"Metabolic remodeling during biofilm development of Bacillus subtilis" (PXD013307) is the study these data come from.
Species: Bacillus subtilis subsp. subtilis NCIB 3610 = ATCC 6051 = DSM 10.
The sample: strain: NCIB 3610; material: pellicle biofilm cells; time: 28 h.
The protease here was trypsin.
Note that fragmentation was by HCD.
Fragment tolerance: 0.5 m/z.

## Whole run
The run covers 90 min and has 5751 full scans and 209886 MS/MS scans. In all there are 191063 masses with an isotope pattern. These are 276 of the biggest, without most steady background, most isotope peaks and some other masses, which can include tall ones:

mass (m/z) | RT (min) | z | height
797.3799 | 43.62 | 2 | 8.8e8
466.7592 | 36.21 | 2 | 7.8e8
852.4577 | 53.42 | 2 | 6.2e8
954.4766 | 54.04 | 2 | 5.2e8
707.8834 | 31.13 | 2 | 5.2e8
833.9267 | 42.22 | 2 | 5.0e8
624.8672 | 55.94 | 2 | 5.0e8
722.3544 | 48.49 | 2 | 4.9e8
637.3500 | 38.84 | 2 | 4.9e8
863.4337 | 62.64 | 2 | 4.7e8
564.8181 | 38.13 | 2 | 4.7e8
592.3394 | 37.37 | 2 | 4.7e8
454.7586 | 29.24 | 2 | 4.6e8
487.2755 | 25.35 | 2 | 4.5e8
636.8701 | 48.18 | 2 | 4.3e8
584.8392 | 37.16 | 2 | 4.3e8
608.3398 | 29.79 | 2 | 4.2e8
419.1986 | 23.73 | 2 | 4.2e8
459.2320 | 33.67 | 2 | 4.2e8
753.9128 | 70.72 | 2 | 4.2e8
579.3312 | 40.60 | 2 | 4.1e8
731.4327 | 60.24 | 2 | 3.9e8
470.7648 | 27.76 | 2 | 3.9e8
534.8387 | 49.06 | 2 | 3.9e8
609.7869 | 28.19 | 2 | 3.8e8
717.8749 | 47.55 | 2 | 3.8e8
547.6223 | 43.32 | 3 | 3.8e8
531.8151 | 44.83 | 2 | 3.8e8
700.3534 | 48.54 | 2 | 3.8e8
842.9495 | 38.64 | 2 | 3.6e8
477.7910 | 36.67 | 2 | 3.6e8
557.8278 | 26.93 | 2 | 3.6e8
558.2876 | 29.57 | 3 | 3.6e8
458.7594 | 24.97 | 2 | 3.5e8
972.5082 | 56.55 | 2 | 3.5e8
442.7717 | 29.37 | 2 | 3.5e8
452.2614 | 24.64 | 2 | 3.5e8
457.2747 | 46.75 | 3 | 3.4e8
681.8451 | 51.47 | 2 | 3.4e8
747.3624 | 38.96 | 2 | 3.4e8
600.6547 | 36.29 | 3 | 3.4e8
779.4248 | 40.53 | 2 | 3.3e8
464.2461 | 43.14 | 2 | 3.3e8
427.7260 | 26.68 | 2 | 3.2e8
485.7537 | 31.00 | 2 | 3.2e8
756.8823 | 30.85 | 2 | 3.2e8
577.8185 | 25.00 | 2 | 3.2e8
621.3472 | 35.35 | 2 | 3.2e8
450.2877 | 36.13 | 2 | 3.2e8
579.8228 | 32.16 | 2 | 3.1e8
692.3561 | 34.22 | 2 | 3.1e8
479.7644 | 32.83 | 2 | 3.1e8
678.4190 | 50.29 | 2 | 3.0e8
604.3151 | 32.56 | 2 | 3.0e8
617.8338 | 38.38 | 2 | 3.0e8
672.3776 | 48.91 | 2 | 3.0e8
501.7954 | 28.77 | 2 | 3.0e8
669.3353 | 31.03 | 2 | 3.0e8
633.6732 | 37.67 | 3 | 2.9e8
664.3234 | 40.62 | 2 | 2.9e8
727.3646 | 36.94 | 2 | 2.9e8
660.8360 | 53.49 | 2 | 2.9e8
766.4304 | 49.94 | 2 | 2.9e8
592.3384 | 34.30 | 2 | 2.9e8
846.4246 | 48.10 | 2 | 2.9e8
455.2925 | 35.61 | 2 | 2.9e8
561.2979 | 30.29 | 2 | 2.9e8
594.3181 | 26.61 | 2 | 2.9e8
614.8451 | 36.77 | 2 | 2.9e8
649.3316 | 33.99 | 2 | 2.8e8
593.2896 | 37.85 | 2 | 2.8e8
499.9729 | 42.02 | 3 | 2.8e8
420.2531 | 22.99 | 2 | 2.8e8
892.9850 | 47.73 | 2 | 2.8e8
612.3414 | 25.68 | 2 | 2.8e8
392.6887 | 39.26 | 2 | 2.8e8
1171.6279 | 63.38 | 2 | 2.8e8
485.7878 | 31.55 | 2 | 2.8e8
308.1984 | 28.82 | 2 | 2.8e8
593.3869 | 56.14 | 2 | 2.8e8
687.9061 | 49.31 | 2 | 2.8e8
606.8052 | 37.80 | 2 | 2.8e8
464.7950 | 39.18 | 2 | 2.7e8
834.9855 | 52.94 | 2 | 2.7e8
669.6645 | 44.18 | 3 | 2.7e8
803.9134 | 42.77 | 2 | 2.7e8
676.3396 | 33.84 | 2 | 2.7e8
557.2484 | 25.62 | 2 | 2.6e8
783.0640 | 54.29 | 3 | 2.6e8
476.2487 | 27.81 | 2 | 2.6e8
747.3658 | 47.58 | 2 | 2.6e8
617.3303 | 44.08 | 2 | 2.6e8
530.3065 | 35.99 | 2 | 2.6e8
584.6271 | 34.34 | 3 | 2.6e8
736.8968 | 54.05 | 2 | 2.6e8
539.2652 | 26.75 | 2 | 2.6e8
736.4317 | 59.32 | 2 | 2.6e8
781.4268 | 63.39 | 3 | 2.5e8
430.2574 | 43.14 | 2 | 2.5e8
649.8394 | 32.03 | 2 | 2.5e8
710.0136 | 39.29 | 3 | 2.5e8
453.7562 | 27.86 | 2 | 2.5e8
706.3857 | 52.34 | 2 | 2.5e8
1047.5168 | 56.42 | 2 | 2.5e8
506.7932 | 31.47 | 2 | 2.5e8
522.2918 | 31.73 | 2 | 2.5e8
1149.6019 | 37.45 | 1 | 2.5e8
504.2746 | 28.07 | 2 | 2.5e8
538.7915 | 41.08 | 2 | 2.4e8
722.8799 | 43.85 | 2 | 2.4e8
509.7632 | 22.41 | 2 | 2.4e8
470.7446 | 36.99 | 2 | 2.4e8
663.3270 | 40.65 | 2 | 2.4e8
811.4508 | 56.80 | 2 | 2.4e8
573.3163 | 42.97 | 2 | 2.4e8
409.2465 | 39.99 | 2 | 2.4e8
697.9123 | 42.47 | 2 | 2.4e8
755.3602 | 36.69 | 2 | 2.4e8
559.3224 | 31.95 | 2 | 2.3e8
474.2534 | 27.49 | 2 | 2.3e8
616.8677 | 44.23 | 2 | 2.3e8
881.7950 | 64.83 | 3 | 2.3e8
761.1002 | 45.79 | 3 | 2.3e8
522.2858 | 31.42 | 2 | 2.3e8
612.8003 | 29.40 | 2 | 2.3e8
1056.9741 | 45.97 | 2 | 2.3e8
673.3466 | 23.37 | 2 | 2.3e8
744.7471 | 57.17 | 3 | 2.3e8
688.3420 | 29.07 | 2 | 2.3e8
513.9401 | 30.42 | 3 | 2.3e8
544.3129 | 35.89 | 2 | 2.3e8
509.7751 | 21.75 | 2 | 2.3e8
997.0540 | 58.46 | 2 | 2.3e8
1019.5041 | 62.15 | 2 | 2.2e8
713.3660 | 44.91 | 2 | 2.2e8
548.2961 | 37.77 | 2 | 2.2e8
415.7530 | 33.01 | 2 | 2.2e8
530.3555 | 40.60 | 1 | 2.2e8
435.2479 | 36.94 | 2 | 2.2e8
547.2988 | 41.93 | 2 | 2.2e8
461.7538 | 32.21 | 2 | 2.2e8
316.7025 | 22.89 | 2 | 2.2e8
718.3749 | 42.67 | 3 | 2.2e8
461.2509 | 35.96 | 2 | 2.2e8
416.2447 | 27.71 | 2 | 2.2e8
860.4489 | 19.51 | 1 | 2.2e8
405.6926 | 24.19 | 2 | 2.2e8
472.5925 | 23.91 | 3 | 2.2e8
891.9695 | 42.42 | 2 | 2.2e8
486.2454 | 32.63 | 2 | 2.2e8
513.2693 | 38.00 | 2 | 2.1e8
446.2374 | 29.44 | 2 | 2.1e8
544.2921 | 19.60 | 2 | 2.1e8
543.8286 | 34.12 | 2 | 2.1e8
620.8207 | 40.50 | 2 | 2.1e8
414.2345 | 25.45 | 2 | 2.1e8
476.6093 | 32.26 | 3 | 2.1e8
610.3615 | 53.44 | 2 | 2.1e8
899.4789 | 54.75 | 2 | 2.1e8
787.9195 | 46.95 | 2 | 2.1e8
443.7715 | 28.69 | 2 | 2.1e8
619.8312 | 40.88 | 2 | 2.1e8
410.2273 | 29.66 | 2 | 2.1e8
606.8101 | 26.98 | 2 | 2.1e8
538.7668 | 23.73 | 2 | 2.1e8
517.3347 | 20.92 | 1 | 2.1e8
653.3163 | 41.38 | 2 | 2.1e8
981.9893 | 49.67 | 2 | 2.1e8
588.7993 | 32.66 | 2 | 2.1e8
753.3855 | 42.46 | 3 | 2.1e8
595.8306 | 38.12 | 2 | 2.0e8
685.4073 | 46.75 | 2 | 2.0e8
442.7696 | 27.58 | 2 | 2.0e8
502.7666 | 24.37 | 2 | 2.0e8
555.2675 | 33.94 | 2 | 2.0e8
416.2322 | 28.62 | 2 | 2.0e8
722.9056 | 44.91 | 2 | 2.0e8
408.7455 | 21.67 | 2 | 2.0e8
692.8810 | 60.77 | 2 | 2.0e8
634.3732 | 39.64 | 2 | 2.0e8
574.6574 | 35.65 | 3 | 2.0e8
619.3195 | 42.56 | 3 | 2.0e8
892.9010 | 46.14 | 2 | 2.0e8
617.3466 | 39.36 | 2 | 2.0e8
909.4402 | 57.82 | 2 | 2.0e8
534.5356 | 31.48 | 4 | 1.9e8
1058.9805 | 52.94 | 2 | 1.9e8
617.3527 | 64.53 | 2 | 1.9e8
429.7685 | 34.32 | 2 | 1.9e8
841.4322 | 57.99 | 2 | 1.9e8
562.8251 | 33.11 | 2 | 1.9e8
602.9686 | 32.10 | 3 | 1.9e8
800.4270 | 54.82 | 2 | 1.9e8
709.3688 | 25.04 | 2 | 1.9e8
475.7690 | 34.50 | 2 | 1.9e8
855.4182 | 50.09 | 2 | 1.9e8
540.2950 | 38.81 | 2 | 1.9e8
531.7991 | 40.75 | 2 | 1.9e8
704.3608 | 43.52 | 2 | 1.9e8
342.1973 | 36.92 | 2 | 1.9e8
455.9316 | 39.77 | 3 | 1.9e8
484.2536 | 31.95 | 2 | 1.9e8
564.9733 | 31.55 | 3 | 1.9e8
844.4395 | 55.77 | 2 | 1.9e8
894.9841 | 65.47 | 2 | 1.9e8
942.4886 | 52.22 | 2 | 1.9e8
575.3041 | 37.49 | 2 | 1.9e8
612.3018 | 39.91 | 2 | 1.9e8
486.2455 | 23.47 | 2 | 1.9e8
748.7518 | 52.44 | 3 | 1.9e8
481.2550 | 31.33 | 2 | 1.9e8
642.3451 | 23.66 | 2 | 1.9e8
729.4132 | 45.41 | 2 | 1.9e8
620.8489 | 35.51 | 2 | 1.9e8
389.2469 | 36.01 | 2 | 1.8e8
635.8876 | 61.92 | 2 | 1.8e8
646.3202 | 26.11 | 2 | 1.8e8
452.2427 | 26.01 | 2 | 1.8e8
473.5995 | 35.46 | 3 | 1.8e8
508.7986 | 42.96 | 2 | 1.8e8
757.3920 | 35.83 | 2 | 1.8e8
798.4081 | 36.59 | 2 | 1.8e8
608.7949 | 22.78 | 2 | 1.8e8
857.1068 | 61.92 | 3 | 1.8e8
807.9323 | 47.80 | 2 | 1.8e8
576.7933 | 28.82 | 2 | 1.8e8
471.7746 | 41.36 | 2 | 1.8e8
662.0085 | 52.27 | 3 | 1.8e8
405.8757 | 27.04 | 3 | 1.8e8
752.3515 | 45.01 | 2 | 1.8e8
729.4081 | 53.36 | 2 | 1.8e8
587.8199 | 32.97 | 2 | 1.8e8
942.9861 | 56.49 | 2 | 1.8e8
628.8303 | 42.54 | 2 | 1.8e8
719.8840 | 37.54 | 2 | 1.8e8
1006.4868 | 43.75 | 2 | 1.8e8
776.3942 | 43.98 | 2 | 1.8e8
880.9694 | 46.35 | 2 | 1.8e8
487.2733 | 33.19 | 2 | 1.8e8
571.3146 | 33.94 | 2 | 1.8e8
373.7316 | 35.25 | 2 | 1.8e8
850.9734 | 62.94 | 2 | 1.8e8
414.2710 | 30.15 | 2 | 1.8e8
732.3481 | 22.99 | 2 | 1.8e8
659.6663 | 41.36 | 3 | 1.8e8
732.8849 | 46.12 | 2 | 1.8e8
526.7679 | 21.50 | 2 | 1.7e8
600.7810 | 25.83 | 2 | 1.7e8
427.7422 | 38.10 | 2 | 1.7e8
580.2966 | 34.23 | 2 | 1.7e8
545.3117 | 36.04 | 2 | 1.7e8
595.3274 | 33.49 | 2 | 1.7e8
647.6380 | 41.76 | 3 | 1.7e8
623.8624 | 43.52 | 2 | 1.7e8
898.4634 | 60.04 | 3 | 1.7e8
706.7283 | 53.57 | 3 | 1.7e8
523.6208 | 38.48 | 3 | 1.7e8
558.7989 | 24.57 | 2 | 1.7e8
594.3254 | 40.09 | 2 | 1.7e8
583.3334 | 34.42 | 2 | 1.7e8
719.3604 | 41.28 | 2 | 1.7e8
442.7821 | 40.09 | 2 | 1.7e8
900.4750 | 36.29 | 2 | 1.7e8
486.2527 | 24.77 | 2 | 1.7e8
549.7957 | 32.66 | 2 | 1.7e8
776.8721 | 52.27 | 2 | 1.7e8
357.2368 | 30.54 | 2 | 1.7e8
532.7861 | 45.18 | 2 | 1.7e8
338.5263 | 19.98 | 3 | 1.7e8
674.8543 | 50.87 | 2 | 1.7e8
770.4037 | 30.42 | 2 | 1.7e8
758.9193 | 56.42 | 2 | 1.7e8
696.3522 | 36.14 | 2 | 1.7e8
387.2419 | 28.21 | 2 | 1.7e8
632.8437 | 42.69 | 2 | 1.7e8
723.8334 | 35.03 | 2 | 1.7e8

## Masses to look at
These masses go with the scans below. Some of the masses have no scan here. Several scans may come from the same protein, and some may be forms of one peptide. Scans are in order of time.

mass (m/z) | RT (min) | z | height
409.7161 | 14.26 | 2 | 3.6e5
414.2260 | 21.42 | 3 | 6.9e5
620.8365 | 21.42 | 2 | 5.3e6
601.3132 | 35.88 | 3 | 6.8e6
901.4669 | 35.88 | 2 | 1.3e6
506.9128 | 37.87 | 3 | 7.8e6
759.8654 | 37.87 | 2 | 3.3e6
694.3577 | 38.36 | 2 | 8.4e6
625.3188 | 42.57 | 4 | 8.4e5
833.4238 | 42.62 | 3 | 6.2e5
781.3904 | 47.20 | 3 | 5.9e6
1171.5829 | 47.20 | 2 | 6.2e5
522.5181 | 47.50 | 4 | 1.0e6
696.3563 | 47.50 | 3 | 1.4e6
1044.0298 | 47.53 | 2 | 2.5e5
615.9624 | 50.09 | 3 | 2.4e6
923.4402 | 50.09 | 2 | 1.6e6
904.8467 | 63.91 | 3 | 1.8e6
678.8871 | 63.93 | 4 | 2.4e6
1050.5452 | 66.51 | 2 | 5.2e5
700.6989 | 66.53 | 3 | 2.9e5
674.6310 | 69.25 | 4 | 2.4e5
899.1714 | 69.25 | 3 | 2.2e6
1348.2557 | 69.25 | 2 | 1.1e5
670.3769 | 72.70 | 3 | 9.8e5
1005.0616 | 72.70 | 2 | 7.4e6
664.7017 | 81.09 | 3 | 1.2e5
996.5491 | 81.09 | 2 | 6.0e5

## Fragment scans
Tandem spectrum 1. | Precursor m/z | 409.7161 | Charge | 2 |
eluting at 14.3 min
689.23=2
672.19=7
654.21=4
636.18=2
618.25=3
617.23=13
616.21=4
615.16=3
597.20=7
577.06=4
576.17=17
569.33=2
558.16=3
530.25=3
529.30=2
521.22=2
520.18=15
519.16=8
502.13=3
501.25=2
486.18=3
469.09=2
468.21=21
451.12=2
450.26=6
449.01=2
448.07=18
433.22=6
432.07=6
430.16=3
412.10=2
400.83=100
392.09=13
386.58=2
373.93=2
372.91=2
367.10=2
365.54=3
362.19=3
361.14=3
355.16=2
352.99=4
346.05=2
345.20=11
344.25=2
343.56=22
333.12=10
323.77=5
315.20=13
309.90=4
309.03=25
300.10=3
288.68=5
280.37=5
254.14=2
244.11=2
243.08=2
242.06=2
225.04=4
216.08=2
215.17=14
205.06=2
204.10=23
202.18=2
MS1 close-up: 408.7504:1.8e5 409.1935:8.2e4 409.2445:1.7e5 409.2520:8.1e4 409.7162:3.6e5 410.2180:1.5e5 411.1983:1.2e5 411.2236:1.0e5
Fragment annotation:
400.83  parent-H2O(2+)
204.10  y2
468.21  b4-H2O
448.07  y4
576.17  y5
215.17  a2
345.20  y6(2+)
333.12  y3
597.20  b5-H2O
672.19  b6
225.04  b2-H2O
577.06  y5 isotope
654.21  b6-H2O
486.18  b4
430.16  y4-H2O
615.16  b5
558.16  y5-H2O
689.23  y6
449.01  y4 isotope
Proposed sequence: ELKDEGK [0.99]
Source protein: Uncharacterized oxidoreductase YccK (yccK, P46905)

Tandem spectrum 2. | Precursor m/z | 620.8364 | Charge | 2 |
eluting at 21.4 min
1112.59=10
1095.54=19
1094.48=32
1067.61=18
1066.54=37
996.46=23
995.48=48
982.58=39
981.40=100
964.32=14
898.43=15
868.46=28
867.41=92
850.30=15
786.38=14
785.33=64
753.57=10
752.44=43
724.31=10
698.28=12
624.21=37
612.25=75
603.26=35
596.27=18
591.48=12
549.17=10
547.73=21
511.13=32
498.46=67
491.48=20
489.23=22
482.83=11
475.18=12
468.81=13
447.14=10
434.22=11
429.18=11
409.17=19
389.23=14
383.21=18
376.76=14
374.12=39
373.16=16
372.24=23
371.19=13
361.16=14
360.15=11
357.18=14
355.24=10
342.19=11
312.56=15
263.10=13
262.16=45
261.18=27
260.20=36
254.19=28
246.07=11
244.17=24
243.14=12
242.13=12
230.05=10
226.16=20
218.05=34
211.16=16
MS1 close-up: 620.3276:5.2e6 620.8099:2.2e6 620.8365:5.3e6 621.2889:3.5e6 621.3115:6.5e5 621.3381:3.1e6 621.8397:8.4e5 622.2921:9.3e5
Fragment annotation:
981.40  b8
867.41  b7
752.44  b6
982.58  b8 isotope
374.12  y3
624.21  b5
260.20  y2
1094.48  b9
511.13  b4
254.19  b2
868.46  b7 isotope
489.23  y4
226.16  a2
1095.54  b9 isotope
383.21  b3
850.30  b7-NH3
964.32  b8-NH3
243.14  y2-NH3
242.13  y2-H2O
753.57  b6 isotope
355.24  a3
Proposed sequence: RPEQLQDNLK [0.99]
Source protein: Uncharacterized oxidoreductase YccK (yccK, P46905)

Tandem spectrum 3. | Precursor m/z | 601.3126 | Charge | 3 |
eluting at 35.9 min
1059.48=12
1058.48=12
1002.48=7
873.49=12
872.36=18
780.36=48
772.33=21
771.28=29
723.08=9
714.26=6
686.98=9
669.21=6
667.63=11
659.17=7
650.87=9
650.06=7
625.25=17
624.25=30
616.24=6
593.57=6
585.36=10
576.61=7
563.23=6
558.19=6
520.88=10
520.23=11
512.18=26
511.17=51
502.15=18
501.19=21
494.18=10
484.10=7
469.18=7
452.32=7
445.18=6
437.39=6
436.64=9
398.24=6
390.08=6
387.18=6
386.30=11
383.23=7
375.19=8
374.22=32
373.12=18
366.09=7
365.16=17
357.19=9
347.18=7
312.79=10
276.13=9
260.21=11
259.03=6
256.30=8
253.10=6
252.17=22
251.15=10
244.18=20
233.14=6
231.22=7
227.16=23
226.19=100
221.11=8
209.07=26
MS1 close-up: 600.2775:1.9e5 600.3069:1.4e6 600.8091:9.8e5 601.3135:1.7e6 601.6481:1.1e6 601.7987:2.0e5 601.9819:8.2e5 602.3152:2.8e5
Fragment annotation:
226.19  b4-H2O(2+) or b2-H2O
511.17  y4
780.36  y13(2+)
374.22  y3
624.25  y5
771.28  y6
501.19  y8(2+)
244.18  b2
872.36  y7
1058.48  y9
873.49  y7 isotope
260.21  y2
667.63  y11(2+)
386.30  y6(2+)
494.18  y4-NH3
312.79  y5(2+)
357.19  y3-NH3
436.64  y7(2+)
375.19  y3 isotope
256.30  y4(2+)
469.18  b4
616.24  b5
Proposed sequence: DKPQFQGETFIHNLK [0.99]
Source protein: Uncharacterized oxidoreductase YccK (yccK, P46905)

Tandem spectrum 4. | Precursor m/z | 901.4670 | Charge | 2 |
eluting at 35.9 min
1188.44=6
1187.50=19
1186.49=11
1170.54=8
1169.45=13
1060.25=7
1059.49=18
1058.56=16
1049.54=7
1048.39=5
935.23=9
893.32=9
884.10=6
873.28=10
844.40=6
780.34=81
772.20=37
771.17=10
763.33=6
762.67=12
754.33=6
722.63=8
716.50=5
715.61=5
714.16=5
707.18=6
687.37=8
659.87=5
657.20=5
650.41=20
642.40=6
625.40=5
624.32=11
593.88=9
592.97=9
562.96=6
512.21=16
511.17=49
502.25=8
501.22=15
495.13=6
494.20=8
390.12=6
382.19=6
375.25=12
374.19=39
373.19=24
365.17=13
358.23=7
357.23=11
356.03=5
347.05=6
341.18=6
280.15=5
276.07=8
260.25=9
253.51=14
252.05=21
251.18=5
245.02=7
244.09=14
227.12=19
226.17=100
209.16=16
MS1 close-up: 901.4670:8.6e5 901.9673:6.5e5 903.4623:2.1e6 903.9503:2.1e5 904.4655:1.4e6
Same neutral mass as scan 3, in a different charge state and at about the same time. Shared peaks include that scan's b2, y2, y3, y4, y5, y8(2+), y9 and y13(2+).
Fragment annotation:
226.17  b2-H2O
780.34  y13(2+)
511.17  y4
374.19  y3
772.20  b13(2+)
512.21  y4 isotope
1058.56  y9
501.22  y8(2+)
244.09  b2
375.25  y3 isotope
1186.49  y10
357.23  y3-NH3
624.32  y5
593.88  y10(2+)
260.25  y2
494.20  y4-NH3
754.33  y6-NH3
341.18  b3
625.40  y5 isotope
Proposed sequence: DKPQFQGETFIHNLK [0.99]
Source protein: Uncharacterized oxidoreductase YccK (yccK, P46905)

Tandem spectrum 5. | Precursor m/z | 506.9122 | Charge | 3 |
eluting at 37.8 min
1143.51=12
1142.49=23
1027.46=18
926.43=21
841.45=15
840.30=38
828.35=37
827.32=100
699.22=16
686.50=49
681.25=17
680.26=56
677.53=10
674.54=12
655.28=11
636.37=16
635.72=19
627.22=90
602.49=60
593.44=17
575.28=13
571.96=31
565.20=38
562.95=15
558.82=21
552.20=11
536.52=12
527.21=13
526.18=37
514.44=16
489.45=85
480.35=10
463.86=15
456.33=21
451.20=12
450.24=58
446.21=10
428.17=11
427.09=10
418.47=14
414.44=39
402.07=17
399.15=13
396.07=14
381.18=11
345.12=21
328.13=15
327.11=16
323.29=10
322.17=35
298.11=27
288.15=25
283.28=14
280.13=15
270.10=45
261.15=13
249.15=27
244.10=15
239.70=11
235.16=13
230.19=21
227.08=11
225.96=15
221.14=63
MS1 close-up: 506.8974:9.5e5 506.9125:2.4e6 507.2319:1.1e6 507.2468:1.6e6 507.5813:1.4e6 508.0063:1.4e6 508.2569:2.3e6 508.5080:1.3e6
Fragment annotation:
827.32  y6
221.14  a2
450.24  y3
680.26  y5
686.50  y11(2+)
414.44  y6(2+)
565.20  y4
526.18  b9-H2O(2+)
828.35  y6 isotope
571.96  y9(2+)
249.15  b2
1142.49  y9
926.43  y7
635.72  y10(2+)
1027.46  y8
681.25  y5 isotope
514.44  y8(2+)
463.86  y7(2+)
283.28  y4(2+)
575.28  b5-H2O
1143.51  y9 isotope
451.20  y3 isotope
Proposed sequence: FTQDTVFDDFRK [0.99]
Source protein: Uncharacterized oxidoreductase YccK (yccK, P46905)

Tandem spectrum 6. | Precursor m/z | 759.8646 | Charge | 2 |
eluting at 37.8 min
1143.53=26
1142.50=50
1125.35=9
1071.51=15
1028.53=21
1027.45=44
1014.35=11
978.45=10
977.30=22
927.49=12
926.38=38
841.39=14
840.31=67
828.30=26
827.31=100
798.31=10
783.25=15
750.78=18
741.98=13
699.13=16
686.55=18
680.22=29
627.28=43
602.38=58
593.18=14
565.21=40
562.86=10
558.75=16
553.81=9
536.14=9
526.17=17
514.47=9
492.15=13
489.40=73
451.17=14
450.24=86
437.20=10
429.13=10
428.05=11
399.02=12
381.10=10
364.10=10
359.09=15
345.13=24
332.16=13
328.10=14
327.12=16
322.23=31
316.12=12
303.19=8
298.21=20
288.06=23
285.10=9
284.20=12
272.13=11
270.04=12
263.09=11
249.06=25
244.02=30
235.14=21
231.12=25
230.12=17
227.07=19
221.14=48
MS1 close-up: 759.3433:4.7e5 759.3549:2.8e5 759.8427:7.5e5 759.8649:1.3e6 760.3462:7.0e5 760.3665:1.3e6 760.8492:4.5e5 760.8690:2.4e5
Same neutral mass as scan 5, in a different charge state and at about the same time. The peaks in common include that scan's b2, y3, y4, y5, y6, y7, y8 and y9.
Fragment annotation:
827.31  y6
450.24  y3
1142.50  y9
221.14  a2
1027.45  y8
565.21  y4
926.38  y7
680.22  y5
828.30  y6 isotope
1143.53  y9 isotope
231.12  b2-H2O
249.06  b2
1028.53  y8 isotope
750.78  parent-H2O(2+)
359.09  b3-H2O
451.17  y3 isotope
593.18  b5
492.15  b4
927.49  y7 isotope
303.19  y2
Proposed sequence: FTQDTVFDDFRK [0.99]
Source protein: Uncharacterized oxidoreductase YccK (yccK, P46905)

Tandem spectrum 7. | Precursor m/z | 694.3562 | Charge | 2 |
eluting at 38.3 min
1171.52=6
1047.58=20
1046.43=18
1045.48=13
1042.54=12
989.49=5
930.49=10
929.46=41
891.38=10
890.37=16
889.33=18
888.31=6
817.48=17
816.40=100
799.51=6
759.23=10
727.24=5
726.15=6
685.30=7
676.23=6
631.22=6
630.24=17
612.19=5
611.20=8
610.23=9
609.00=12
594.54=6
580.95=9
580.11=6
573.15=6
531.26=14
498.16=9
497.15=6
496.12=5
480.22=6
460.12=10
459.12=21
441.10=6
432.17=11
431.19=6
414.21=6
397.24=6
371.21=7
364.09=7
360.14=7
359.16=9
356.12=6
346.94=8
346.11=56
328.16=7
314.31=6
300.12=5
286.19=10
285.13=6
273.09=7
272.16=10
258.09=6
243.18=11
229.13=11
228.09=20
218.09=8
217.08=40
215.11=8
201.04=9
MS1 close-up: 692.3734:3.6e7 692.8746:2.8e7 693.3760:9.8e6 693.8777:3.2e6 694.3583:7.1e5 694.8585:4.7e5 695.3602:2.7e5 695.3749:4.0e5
Fragment annotation:
816.40  y7
346.11  b3
929.46  y8
217.08  b2
459.12  b4
817.48  y7 isotope
630.24  y5
531.26  y4
1042.54  y9
432.17  y3
930.49  y8 isotope
286.19  y2-H2O
759.23  y6
328.16  b3-H2O
685.30  parent-H2O(2+)
441.10  b4-H2O
1171.52  y10
631.22  y5 isotope
431.19  a4
414.21  y3-H2O
Proposed sequence: SEELIGEVVQER [0.99]
Source protein: Uncharacterized oxidoreductase YccK (yccK, P46905)

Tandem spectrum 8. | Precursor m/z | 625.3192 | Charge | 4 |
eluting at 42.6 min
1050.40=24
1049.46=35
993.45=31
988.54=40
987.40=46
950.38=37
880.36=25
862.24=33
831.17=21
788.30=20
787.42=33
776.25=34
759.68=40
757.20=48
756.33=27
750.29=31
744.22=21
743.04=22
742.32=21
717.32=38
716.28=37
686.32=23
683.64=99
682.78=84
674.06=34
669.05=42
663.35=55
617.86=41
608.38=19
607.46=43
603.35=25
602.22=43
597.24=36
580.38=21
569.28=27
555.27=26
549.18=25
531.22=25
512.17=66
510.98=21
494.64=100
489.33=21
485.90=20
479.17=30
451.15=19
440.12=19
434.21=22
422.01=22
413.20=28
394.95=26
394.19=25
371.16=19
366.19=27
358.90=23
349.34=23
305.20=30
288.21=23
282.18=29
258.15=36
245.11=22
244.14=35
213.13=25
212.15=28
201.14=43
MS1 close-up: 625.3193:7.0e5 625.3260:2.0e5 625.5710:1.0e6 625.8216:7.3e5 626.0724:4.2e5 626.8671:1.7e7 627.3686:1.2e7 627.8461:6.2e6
Fragment annotation:
682.78  b14(2+)
663.35  y6
987.40  y9
602.22  b6
716.28  b7
776.25  y7
862.24  b17(2+)
787.42  b8
750.29  y13(2+)
305.20  y3
756.33  b15(2+)
569.28  b12(2+)
394.19  b8(2+)
549.18  y5
531.22  b5
358.90  b7(2+)
434.21  y4
788.30  b8 isotope
Proposed sequence: RIGFGANAVGGHNLFPNLNDETGK [0.99]
Source protein: Uncharacterized oxidoreductase YccK (yccK, P46905)

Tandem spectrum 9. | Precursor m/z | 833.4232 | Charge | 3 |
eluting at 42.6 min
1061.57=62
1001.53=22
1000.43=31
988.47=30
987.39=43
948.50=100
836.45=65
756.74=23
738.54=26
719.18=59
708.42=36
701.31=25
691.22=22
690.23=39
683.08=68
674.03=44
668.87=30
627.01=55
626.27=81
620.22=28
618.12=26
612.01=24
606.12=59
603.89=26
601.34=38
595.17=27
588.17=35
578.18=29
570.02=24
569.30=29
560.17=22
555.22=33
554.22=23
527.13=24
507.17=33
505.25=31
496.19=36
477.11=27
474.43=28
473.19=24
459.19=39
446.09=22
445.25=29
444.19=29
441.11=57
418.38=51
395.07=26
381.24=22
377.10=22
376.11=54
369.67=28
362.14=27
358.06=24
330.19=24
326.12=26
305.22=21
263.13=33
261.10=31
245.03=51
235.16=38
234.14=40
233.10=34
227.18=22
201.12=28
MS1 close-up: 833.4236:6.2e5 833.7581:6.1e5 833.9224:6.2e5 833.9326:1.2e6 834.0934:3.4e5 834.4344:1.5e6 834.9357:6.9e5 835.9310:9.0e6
The same neutral mass as scan 8, at another charge and at about the same time. Shared peaks include scan 8's b12(2+), b14(2+), b15(2+), y3 and y9.
Fragment annotation:
626.27  b13(2+)
683.08  b14(2+)
987.39  y9
1000.43  b11
988.47  y9 isotope
569.30  b12(2+)
474.43  b4
595.17  y17(3+)
756.74  b15(2+)
1001.53  b11 isotope
305.22  y3
Proposed sequence: RIGFGANAVGGHNLFPNLNDETGK [0.90]
Source protein: Uncharacterized oxidoreductase YccK (yccK, P46905)

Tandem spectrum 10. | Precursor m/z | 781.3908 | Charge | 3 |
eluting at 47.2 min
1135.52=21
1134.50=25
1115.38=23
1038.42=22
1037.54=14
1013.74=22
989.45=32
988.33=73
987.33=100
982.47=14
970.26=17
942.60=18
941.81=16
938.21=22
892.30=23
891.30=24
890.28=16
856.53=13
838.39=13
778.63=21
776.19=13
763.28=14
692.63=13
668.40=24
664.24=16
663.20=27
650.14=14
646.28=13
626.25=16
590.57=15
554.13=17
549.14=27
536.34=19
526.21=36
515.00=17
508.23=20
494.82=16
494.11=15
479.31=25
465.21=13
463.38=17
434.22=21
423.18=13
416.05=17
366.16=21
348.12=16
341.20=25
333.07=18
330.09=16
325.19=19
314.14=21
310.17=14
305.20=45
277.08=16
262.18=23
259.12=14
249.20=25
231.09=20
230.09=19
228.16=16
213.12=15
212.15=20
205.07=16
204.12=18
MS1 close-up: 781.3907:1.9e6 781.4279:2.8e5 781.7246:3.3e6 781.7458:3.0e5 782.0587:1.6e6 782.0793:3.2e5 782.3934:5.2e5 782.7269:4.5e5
Compared with scan 8, this peptide measures about 156.10 Da lighter. Shared peaks include that scan's y3, y4, y5, y6, y7 and y9.
Fragment annotation:
987.33  y9
988.33  y9 isotope
305.20  y3
549.14  y5
663.20  y6
1134.50  y10
1115.38  y22(2+)
434.22  y4
778.63  y14(2+)
1135.52  y10 isotope
204.12  y2
890.28  y8
856.53  y16(2+)
776.19  y7
Proposed sequence: IGFGANAVGGHNLFPNLNDETGK [0.99]
Source protein: Uncharacterized oxidoreductase YccK (yccK, P46905)

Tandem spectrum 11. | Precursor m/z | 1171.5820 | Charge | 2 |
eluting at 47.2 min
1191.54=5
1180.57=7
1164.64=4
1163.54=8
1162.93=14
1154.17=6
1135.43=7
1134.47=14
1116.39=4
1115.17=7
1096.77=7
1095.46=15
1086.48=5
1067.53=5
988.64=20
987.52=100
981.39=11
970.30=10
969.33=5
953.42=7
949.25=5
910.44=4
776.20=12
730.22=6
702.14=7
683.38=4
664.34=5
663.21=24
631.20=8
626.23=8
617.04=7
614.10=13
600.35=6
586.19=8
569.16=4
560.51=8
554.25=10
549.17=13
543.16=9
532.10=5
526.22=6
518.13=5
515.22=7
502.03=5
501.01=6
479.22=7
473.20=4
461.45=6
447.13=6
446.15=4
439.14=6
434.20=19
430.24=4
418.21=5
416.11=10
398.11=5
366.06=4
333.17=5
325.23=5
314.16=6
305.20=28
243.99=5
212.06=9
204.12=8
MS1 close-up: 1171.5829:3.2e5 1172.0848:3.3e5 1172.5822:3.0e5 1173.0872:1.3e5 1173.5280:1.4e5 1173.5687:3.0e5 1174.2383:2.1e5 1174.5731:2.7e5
Same neutral mass as scan 10, in a different charge state and at about the same time. Recurring here: scan 10's y2, y3, y4, y5, y6, y7, y9 and y10.
Fragment annotation:
987.52  y9
305.20  y3
663.21  y6
988.64  y9 isotope
434.20  y4
1095.46  b12
1134.47  y10
614.10  b7-NH3
549.17  y5
776.20  y7
981.39  b11
970.30  y9-NH3
416.11  y4-H2O
543.16  b6-NH3
204.12  y2
631.20  b7
953.42  a11
1135.43  y10 isotope
1180.57  a13
730.22  b8
664.34  y6 isotope
1086.48  y21(2+)
969.33  y9-H2O
1191.54  b13-NH3
418.21  a5
446.15  b5
Proposed sequence: IGFGANAVGGHNLFPNLNDETGK [0.99]
Source protein: Uncharacterized oxidoreductase YccK (yccK, P46905)

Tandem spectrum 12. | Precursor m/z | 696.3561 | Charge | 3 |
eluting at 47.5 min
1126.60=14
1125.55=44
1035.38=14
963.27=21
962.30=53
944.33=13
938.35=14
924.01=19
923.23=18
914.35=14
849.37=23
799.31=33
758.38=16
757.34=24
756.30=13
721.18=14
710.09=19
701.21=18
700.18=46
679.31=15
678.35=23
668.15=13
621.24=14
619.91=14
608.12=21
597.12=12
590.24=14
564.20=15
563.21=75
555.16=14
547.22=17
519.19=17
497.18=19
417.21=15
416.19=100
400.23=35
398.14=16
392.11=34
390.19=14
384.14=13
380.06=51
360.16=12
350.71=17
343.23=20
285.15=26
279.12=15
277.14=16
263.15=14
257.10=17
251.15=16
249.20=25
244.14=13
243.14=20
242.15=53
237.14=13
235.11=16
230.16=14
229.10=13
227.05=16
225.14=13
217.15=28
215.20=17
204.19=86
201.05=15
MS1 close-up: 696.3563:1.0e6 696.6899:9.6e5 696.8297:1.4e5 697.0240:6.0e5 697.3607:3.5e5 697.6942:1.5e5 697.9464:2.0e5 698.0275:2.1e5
Fragment annotation:
416.19  y4
204.19  y2
242.15  b2
700.18  y6
1125.55  b9 or y9
400.23  y7(2+)
799.31  y7
849.37  b7
343.23  b3
701.21  y6 isotope
350.71  y6(2+)
398.14  y4-H2O
417.21  y4 isotope
619.91  y10(2+)
621.24  b5
225.14  b2-NH3
Proposed sequence: LKTDYIDLYYVHFPDGK [0.99]
Source protein: Uncharacterized oxidoreductase YccK (yccK, P46905)

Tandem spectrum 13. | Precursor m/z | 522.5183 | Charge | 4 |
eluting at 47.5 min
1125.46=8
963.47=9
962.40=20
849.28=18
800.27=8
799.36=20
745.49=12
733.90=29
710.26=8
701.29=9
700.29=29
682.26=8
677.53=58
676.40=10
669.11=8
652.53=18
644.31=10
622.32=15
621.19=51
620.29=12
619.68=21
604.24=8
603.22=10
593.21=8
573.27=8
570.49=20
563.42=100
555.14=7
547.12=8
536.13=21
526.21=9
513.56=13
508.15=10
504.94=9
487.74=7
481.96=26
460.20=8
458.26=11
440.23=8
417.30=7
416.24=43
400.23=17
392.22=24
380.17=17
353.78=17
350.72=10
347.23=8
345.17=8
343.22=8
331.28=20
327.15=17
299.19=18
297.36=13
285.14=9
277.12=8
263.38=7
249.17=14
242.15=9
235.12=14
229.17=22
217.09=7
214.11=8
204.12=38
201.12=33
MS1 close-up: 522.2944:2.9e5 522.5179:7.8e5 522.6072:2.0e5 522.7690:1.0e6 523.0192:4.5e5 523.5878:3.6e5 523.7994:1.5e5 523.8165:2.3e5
The same neutral mass as scan 12, at another charge and at about the same time. Shared peaks include that scan's b7, y2, y4, y6, y6(2+), y7, y7(2+) and y10(2+).
Fragment annotation:
677.53  y11(2+)
621.19  b5
416.24  y4
204.12  y2
700.29  y6
733.90  y12(2+)
481.96  b8(2+) or y8(2+)
619.68  y10(2+)
962.40  y8 or b8
799.36  y7
849.28  b7
400.23  y7(2+)
622.32  b5 isotope
458.26  b4
350.72  y6(2+)
603.22  b5-H2O
701.29  y6 isotope
242.15  b2
1125.46  y9 or b9
214.11  a2
800.27  y7 isotope
682.26  y6-H2O
440.23  b4-H2O
343.22  b3
417.30  y4 isotope
Proposed sequence: LKTDYIDLYYVHFPDGK [0.99]
Source protein: Uncharacterized oxidoreductase YccK (yccK, P46905)

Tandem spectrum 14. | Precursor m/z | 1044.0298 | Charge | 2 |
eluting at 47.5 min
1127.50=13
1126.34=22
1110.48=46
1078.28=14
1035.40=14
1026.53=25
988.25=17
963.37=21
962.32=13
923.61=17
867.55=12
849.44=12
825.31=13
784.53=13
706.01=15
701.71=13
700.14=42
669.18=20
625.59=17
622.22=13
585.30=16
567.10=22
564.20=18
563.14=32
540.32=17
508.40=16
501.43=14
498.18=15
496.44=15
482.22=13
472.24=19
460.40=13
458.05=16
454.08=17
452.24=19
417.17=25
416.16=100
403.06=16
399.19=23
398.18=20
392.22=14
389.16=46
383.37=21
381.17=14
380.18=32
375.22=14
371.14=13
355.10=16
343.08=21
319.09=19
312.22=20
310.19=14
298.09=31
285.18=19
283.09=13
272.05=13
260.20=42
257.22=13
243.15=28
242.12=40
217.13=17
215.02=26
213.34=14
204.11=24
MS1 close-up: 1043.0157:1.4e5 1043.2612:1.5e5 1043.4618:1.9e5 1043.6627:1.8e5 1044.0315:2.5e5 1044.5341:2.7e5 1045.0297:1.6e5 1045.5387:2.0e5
The same neutral mass as scan 13, in a different charge state and at about the same time. Shared peaks include scan 13's b2, b3, b4, b7, y2, y4 and y6.
Fragment annotation:
416.16  y4
700.14  y6
242.12  b2
563.14  y5
417.17  y4 isotope
204.11  y2
399.19  y4-NH3
343.08  b3
398.18  y4-H2O
319.09  y3
923.61  y15(2+)
458.05  b4
962.32  y8 or b8
849.44  b7
Proposed sequence: LKTDYIDLYYVHFPDGK [0.99]
Source protein: Uncharacterized oxidoreductase YccK (yccK, P46905)

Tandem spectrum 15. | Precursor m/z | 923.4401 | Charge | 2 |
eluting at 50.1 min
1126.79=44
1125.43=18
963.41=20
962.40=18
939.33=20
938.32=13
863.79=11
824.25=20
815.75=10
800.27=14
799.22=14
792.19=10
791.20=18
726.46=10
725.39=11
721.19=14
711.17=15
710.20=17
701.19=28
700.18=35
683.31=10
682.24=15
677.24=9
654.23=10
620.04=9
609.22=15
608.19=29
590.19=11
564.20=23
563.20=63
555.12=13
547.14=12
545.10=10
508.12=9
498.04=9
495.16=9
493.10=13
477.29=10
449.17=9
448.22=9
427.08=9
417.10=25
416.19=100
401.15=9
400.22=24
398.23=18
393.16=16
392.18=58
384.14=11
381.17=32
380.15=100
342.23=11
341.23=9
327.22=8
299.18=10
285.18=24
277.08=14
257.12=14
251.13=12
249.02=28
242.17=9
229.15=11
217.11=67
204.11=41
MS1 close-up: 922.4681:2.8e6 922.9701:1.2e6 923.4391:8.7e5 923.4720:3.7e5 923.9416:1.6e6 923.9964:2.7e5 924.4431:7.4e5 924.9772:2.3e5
Compared with scan 13, the neutral mass is about 241.18 Da lighter. The peaks in common include scan 13's y2, y4, y6, y7, y7(2+) and y11(2+). Shifted by that mass: scan 13's b4 to 217.11 (b2 here), b5 to 380.15 (b3 here), b7 to 608.19 (b5 here).
Fragment annotation:
416.19  y4
380.15  b3
217.11  b2
563.20  y5
204.11  y2
700.18  y6
381.17  b3 isotope
608.19  b5
417.10  y4 isotope
400.22  y7(2+)
564.20  y5 isotope
962.40  y8
1125.43  y9
609.22  b5 isotope
682.24  y6-H2O
721.19  b6
799.22  y7
493.10  b4
590.19  b5-H2O
677.24  y11(2+)
Proposed sequence: TDYIDLYYVHFPDGK [0.99]
Source protein: Uncharacterized oxidoreductase YccK (yccK, P46905)

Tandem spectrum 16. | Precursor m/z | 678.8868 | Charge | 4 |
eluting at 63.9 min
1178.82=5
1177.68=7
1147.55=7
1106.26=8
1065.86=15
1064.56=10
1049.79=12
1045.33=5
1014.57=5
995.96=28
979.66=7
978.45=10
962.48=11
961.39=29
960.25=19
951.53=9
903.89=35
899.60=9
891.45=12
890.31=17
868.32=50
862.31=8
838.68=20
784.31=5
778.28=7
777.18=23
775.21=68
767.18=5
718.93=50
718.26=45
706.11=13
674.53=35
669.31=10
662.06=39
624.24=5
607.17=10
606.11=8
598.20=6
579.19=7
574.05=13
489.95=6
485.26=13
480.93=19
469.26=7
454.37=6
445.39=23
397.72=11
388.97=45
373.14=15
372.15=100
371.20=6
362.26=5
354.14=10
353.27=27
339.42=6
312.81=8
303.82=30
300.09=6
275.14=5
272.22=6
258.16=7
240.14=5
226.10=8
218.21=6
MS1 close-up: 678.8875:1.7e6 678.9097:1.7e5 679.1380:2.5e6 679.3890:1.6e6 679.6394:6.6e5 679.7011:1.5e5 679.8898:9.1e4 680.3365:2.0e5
Fragment annotation:
372.15  y4
775.21  y15(2+)
868.32  y16(2+)
718.93  y14(2+)
662.06  y13(2+)
674.53  parent-H2O(4+)
903.89  y17(2+)
961.39  b10-NH3
995.96  y19(2+)
777.18  b8-NH3
838.68  y24(3+)
960.25  y18(2+)
890.31  b9-NH3
373.14  y4 isotope
485.26  y5
891.45  b9-NH3 isotope
397.72  b8(2+)
962.48  b10-NH3 isotope
607.17  b6-NH3
978.45  b10
669.31  y7
899.60  b17-H2O(2+)
862.31  y25(3+)
312.81  b6(2+)
778.28  b8-NH3 isotope
469.26  b5-H2O
1147.55  b11-NH3
579.19  y16(3+)
258.16  y3-NH3
454.37  b9(2+)
218.21  y2
598.20  y6
489.95  b10(2+)
624.24  b6
275.14  y3
784.31  y8
362.26  b7(2+)
1045.33  y20(2+)
Proposed sequence: QADTAHVALAWLLTRPAIDAIIPGAK [0.99]
Source protein: Uncharacterized oxidoreductase YccK (yccK, P46905)

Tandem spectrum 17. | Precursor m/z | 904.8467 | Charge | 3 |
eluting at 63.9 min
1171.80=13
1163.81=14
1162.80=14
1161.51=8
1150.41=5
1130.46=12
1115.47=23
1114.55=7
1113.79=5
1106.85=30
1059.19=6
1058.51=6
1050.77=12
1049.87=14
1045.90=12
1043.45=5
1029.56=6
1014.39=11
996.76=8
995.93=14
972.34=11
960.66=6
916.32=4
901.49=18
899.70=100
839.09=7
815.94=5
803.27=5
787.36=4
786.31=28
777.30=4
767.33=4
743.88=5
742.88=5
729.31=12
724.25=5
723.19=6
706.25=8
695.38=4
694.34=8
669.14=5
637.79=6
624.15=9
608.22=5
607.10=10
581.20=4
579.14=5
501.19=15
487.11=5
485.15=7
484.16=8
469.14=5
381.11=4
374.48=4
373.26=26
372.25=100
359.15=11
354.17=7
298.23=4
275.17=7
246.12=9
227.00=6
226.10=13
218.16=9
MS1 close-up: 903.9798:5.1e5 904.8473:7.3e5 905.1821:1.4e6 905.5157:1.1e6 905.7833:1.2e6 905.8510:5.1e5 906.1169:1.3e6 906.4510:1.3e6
Same neutral mass as scan 16, at another charge and at about the same time. The peaks in common include that scan's b6, y2, y3, y4 and y19(2+).
Fragment annotation:
899.70  b17-H2O(2+)
372.25  y4
373.26  y4 isotope
995.93  y19(2+)
218.16  y2
624.15  b6
1114.55  b21(2+)
275.17  y3
469.14  b5-H2O
487.11  b5
1113.79  y21(2+)
777.30  b8-NH3
Proposed sequence: QADTAHVALAWLLTRPAIDAIIPGAK [0.90]
Source protein: Uncharacterized oxidoreductase YccK (yccK, P46905)

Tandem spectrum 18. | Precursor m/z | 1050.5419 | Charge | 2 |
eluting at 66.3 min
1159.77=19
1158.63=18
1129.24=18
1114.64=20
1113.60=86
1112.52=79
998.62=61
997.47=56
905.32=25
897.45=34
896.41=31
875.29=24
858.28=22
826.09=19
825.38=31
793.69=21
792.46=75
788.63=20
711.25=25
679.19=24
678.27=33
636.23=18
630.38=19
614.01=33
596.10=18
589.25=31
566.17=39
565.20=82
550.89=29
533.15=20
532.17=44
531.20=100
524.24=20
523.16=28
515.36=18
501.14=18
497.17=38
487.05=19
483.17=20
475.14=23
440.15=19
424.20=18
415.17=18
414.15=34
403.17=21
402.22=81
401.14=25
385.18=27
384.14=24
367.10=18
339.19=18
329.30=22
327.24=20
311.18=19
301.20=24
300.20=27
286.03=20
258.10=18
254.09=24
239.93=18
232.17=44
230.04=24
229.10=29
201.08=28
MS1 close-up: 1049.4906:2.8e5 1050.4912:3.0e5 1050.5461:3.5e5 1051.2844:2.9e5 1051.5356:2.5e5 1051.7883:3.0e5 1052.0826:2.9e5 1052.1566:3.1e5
Fragment annotation:
565.20  y5
402.22  y4
1112.52  y10
997.47  y9
232.17  y2
566.17  y5 isotope
497.17  b6-H2O
678.27  y6
825.38  y7
896.41  y8
385.18  y4-NH3
401.14  b4
711.25  b8-NH3
875.29  b9
384.14  y4-H2O or b4-NH3
858.28  b9-NH3
403.17  y4 isotope
327.24  y3-H2O
286.03  b3
440.15  b5-H2O
258.10  a3
Proposed sequence: TALDGGVNFIDTAFIYGLGR [0.99]
Source protein: Uncharacterized oxidoreductase YccK (yccK, P46905)

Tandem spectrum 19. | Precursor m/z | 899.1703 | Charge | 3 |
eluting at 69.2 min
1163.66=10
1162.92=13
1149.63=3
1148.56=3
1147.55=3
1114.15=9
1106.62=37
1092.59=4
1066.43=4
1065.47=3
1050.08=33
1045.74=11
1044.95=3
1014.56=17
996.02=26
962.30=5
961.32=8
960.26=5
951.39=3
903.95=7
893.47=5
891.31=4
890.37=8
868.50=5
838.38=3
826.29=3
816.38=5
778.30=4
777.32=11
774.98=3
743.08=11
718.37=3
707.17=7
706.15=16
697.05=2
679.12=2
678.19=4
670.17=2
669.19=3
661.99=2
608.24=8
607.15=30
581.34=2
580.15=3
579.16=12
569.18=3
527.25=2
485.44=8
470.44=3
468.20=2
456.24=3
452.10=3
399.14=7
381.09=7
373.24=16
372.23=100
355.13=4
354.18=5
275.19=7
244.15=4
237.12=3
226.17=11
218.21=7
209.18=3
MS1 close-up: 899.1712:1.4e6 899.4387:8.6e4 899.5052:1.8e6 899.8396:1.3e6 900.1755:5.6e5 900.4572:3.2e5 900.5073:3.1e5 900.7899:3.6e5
Compared with scan 16, this peptide measures about 17.03 Da lighter. Recurring here: that scan's y2, y3, y4, y13(2+), y15(2+), y18(2+) and y19(2+). Shifted by that mass: scan 16's b6 to 607.15, b10 to 961.32.
Fragment annotation:
372.23  y4
607.15  b6
996.02  y19(2+)
373.24  y4 isotope
706.15  b7
1162.92  b22(2+)
579.16  y16(3+) or a6
777.32  b8
743.08  y21(3+)
1114.15  y21(2+)
608.24  b6 isotope
890.37  b9
961.32  b10
218.21  y2
275.19  y3
707.17  b7 isotope
381.09  b4-H2O
399.14  b4
960.26  y18(2+)
962.30  b10 isotope
891.31  b9 isotope
778.30  b8 isotope
718.37  y14(2+)
452.10  b5-H2O
1065.47  y11
774.98  y15(2+)
1147.55  b11
661.99  y13(2+)
Proposed sequence: (-17.03)-QADTAHVALAWLLTRPAIDAIIPGAK [0.99]
Source protein: Uncharacterized oxidoreductase YccK (yccK, P46905)

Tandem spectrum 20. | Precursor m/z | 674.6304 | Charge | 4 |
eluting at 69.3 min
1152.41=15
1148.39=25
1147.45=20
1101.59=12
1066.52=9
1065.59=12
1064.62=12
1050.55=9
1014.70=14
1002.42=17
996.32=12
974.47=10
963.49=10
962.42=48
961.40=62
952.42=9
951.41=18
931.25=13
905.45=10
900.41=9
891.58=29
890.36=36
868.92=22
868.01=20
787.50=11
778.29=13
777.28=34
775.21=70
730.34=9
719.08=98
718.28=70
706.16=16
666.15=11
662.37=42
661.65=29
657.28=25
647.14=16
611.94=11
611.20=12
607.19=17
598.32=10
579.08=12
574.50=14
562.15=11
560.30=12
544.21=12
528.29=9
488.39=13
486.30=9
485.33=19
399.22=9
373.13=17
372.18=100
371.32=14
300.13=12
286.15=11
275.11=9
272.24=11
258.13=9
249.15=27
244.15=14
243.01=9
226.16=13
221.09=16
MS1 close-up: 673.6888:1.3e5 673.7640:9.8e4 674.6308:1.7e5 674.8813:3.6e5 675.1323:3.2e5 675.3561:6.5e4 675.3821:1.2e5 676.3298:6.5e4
Same neutral mass as scan 19, in a different charge state and at about the same time. The peaks in common include that scan's b10, b11, y3, y4, y11, y13(2+), y14(2+) and y15(2+).
Fragment annotation:
372.18  y4
775.21  y15(2+)
718.28  y14(2+)
961.40  b10
962.42  b10 isotope
662.37  y13(2+)
890.36  b9
777.28  b8
1147.45  b11
868.01  y16(2+)
485.33  y5
373.13  y4 isotope
607.19  b6
706.16  b7
574.50  b11(2+)
778.29  b8 isotope
1065.59  y11
598.32  y6
275.11  y3
399.22  b4
900.41  b17(2+)
1066.52  y11 isotope
Proposed sequence: (-17.03)-QADTAHVALAWLLTRPAIDAIIPGAK [0.99]
Source protein: Uncharacterized oxidoreductase YccK (yccK, P46905)

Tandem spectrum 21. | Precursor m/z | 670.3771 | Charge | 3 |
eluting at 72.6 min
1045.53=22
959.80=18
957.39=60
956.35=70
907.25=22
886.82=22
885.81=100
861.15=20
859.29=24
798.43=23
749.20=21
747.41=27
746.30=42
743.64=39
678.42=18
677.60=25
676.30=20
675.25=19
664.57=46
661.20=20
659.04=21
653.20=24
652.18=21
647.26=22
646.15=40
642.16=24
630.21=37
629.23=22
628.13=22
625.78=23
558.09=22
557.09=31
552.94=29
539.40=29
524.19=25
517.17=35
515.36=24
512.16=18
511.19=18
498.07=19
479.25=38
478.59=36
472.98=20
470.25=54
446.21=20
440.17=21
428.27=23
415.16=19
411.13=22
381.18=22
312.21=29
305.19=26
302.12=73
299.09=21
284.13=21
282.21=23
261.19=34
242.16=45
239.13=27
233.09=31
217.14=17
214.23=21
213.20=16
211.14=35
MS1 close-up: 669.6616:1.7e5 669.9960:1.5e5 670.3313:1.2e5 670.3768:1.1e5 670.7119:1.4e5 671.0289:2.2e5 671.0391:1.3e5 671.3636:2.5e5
Fragment annotation:
956.35  y10
664.57  parent-H2O(3+)
746.30  y8
646.15  b6
479.25  y10(2+)
305.19  y3
859.29  y9
629.23  b6-NH3
647.26  b6 isotope
299.09  b3
675.25  y7
Proposed sequence: QGISFIPYFPLASGLLTGK [0.90]
Source protein: Uncharacterized oxidoreductase YccK (yccK, P46905)

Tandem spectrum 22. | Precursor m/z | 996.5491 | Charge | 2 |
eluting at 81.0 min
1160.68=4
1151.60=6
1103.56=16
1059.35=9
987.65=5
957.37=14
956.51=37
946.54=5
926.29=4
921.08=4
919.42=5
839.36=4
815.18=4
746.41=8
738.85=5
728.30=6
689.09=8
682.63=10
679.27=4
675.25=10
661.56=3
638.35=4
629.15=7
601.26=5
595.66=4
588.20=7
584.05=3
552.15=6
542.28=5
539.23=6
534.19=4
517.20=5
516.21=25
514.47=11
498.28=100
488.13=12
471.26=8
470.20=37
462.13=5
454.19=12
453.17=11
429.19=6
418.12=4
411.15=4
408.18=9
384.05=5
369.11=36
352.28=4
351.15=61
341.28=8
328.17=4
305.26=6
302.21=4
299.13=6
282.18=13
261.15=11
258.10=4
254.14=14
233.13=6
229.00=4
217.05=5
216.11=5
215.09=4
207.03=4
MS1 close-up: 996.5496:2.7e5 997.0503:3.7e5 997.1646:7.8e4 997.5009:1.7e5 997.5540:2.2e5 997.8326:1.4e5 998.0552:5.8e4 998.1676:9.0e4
Against scan 21, this peptide measures about 17.03 Da lighter. Shared peaks include that scan's y3, y7, y8 and y10. Shifted by that mass: scan 21's b3 to 282.18, b6 to 629.15.
Fragment annotation:
498.28  b5-H2O
351.15  b4-H2O
956.51  y10
369.11  b4
516.21  b5
1103.56  y11
957.37  y10 isotope
254.14  a3
282.18  b3
488.13  a5
675.25  y7
682.63  y13(2+)
746.41  y8
629.15  b6
588.20  y6
305.26  y3
728.30  y8-H2O
517.20  b5 isotope
601.26  a6
738.85  y14(2+)
418.12  y4
352.28  b4-H2O isotope
Proposed sequence: (-17.03)-QGISFIPYFPLASGLLTGK [0.99]
Source protein: Uncharacterized oxidoreductase YccK (yccK, P46905)

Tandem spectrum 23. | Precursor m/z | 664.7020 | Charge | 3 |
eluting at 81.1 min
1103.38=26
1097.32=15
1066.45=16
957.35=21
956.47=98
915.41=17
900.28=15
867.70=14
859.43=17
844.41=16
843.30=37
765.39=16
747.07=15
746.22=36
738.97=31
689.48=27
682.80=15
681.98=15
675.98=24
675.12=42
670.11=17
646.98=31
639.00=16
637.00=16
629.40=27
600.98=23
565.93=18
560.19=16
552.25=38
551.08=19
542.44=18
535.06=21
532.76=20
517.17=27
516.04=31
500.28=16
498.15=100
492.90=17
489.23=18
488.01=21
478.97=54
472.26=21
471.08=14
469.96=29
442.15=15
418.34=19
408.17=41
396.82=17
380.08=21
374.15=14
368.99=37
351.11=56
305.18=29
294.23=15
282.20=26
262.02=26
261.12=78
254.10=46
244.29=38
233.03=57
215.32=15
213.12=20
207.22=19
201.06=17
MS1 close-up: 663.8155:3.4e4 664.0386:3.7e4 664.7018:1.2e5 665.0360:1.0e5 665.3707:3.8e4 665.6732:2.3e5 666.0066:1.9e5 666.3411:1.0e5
The same neutral mass as scan 22, in a different charge state and at about the same time. Shared peaks include that scan's b4, b5, y3, y7, y8, y10, y11 and y14(2+).
Fragment annotation:
498.15  b5-H2O
956.47  y10
478.97  y10(2+)
254.10  a3
675.12  y7
552.25  y11(2+)
368.99  b4
746.22  y8
738.97  y14(2+)
516.04  b5
305.18  y3
1103.38  y11
675.98  y7 isotope
957.35  y10 isotope
859.43  y9
747.07  y8 isotope
Proposed sequence: (-17.03)-QGISFIPYFPLASGLLTGK [0.99]
Source protein: Uncharacterized oxidoreductase YccK (yccK, P46905)

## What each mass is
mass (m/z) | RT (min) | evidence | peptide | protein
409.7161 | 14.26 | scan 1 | ELKDEGK | yccK
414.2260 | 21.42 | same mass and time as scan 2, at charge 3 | RPEQLQDNLK | yccK
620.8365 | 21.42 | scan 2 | RPEQLQDNLK | yccK
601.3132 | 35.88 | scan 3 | DKPQFQGETFIHNLK | yccK
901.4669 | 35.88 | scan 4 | DKPQFQGETFIHNLK | yccK
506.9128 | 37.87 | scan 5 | FTQDTVFDDFRK | yccK
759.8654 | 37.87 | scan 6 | FTQDTVFDDFRK | yccK
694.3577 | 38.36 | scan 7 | SEELIGEVVQER | yccK
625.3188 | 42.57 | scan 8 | RIGFGANAVGGHNLFPNLNDETGK | yccK
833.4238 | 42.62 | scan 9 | RIGFGANAVGGHNLFPNLNDETGK | yccK
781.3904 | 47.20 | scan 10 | IGFGANAVGGHNLFPNLNDETGK | yccK
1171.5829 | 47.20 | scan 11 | IGFGANAVGGHNLFPNLNDETGK | yccK
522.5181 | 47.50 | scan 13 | LKTDYIDLYYVHFPDGK | yccK
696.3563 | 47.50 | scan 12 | LKTDYIDLYYVHFPDGK | yccK
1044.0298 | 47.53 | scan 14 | LKTDYIDLYYVHFPDGK | yccK
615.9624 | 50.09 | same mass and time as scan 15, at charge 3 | TDYIDLYYVHFPDGK | yccK
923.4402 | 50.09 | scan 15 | TDYIDLYYVHFPDGK | yccK
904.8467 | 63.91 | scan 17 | QADTAHVALAWLLTRPAIDAIIPGAK | yccK
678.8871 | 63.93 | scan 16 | QADTAHVALAWLLTRPAIDAIIPGAK | yccK
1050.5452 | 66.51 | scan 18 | TALDGGVNFIDTAFIYGLGR | yccK
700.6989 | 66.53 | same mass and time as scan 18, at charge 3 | TALDGGVNFIDTAFIYGLGR | yccK
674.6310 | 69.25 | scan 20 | (-17.03)-QADTAHVALAWLLTRPAIDAIIPGAK | yccK
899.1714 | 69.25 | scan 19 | (-17.03)-QADTAHVALAWLLTRPAIDAIIPGAK | yccK
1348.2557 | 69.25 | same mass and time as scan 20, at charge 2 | (-17.03)-QADTAHVALAWLLTRPAIDAIIPGAK | yccK
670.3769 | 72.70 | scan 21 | QGISFIPYFPLASGLLTGK | yccK
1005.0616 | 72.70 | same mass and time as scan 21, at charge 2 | QGISFIPYFPLASGLLTGK | yccK
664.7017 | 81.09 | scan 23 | (-17.03)-QGISFIPYFPLASGLLTGK | yccK
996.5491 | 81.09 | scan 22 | (-17.03)-QGISFIPYFPLASGLLTGK | yccK

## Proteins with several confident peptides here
- Scans 1, 2, 3, 4, 5, 6, 7, 8, 9, 10, 11, 12, 13, 14, 15, 16, 17, 18, 19, 20, 21, 22 and 23: 12 peptides of Uncharacterized oxidoreductase YccK (yccK, P46905). These scans cover residues 16-39, 44-75, 116-132, 144-150, 198-243 and 256-291 of its 310 residues.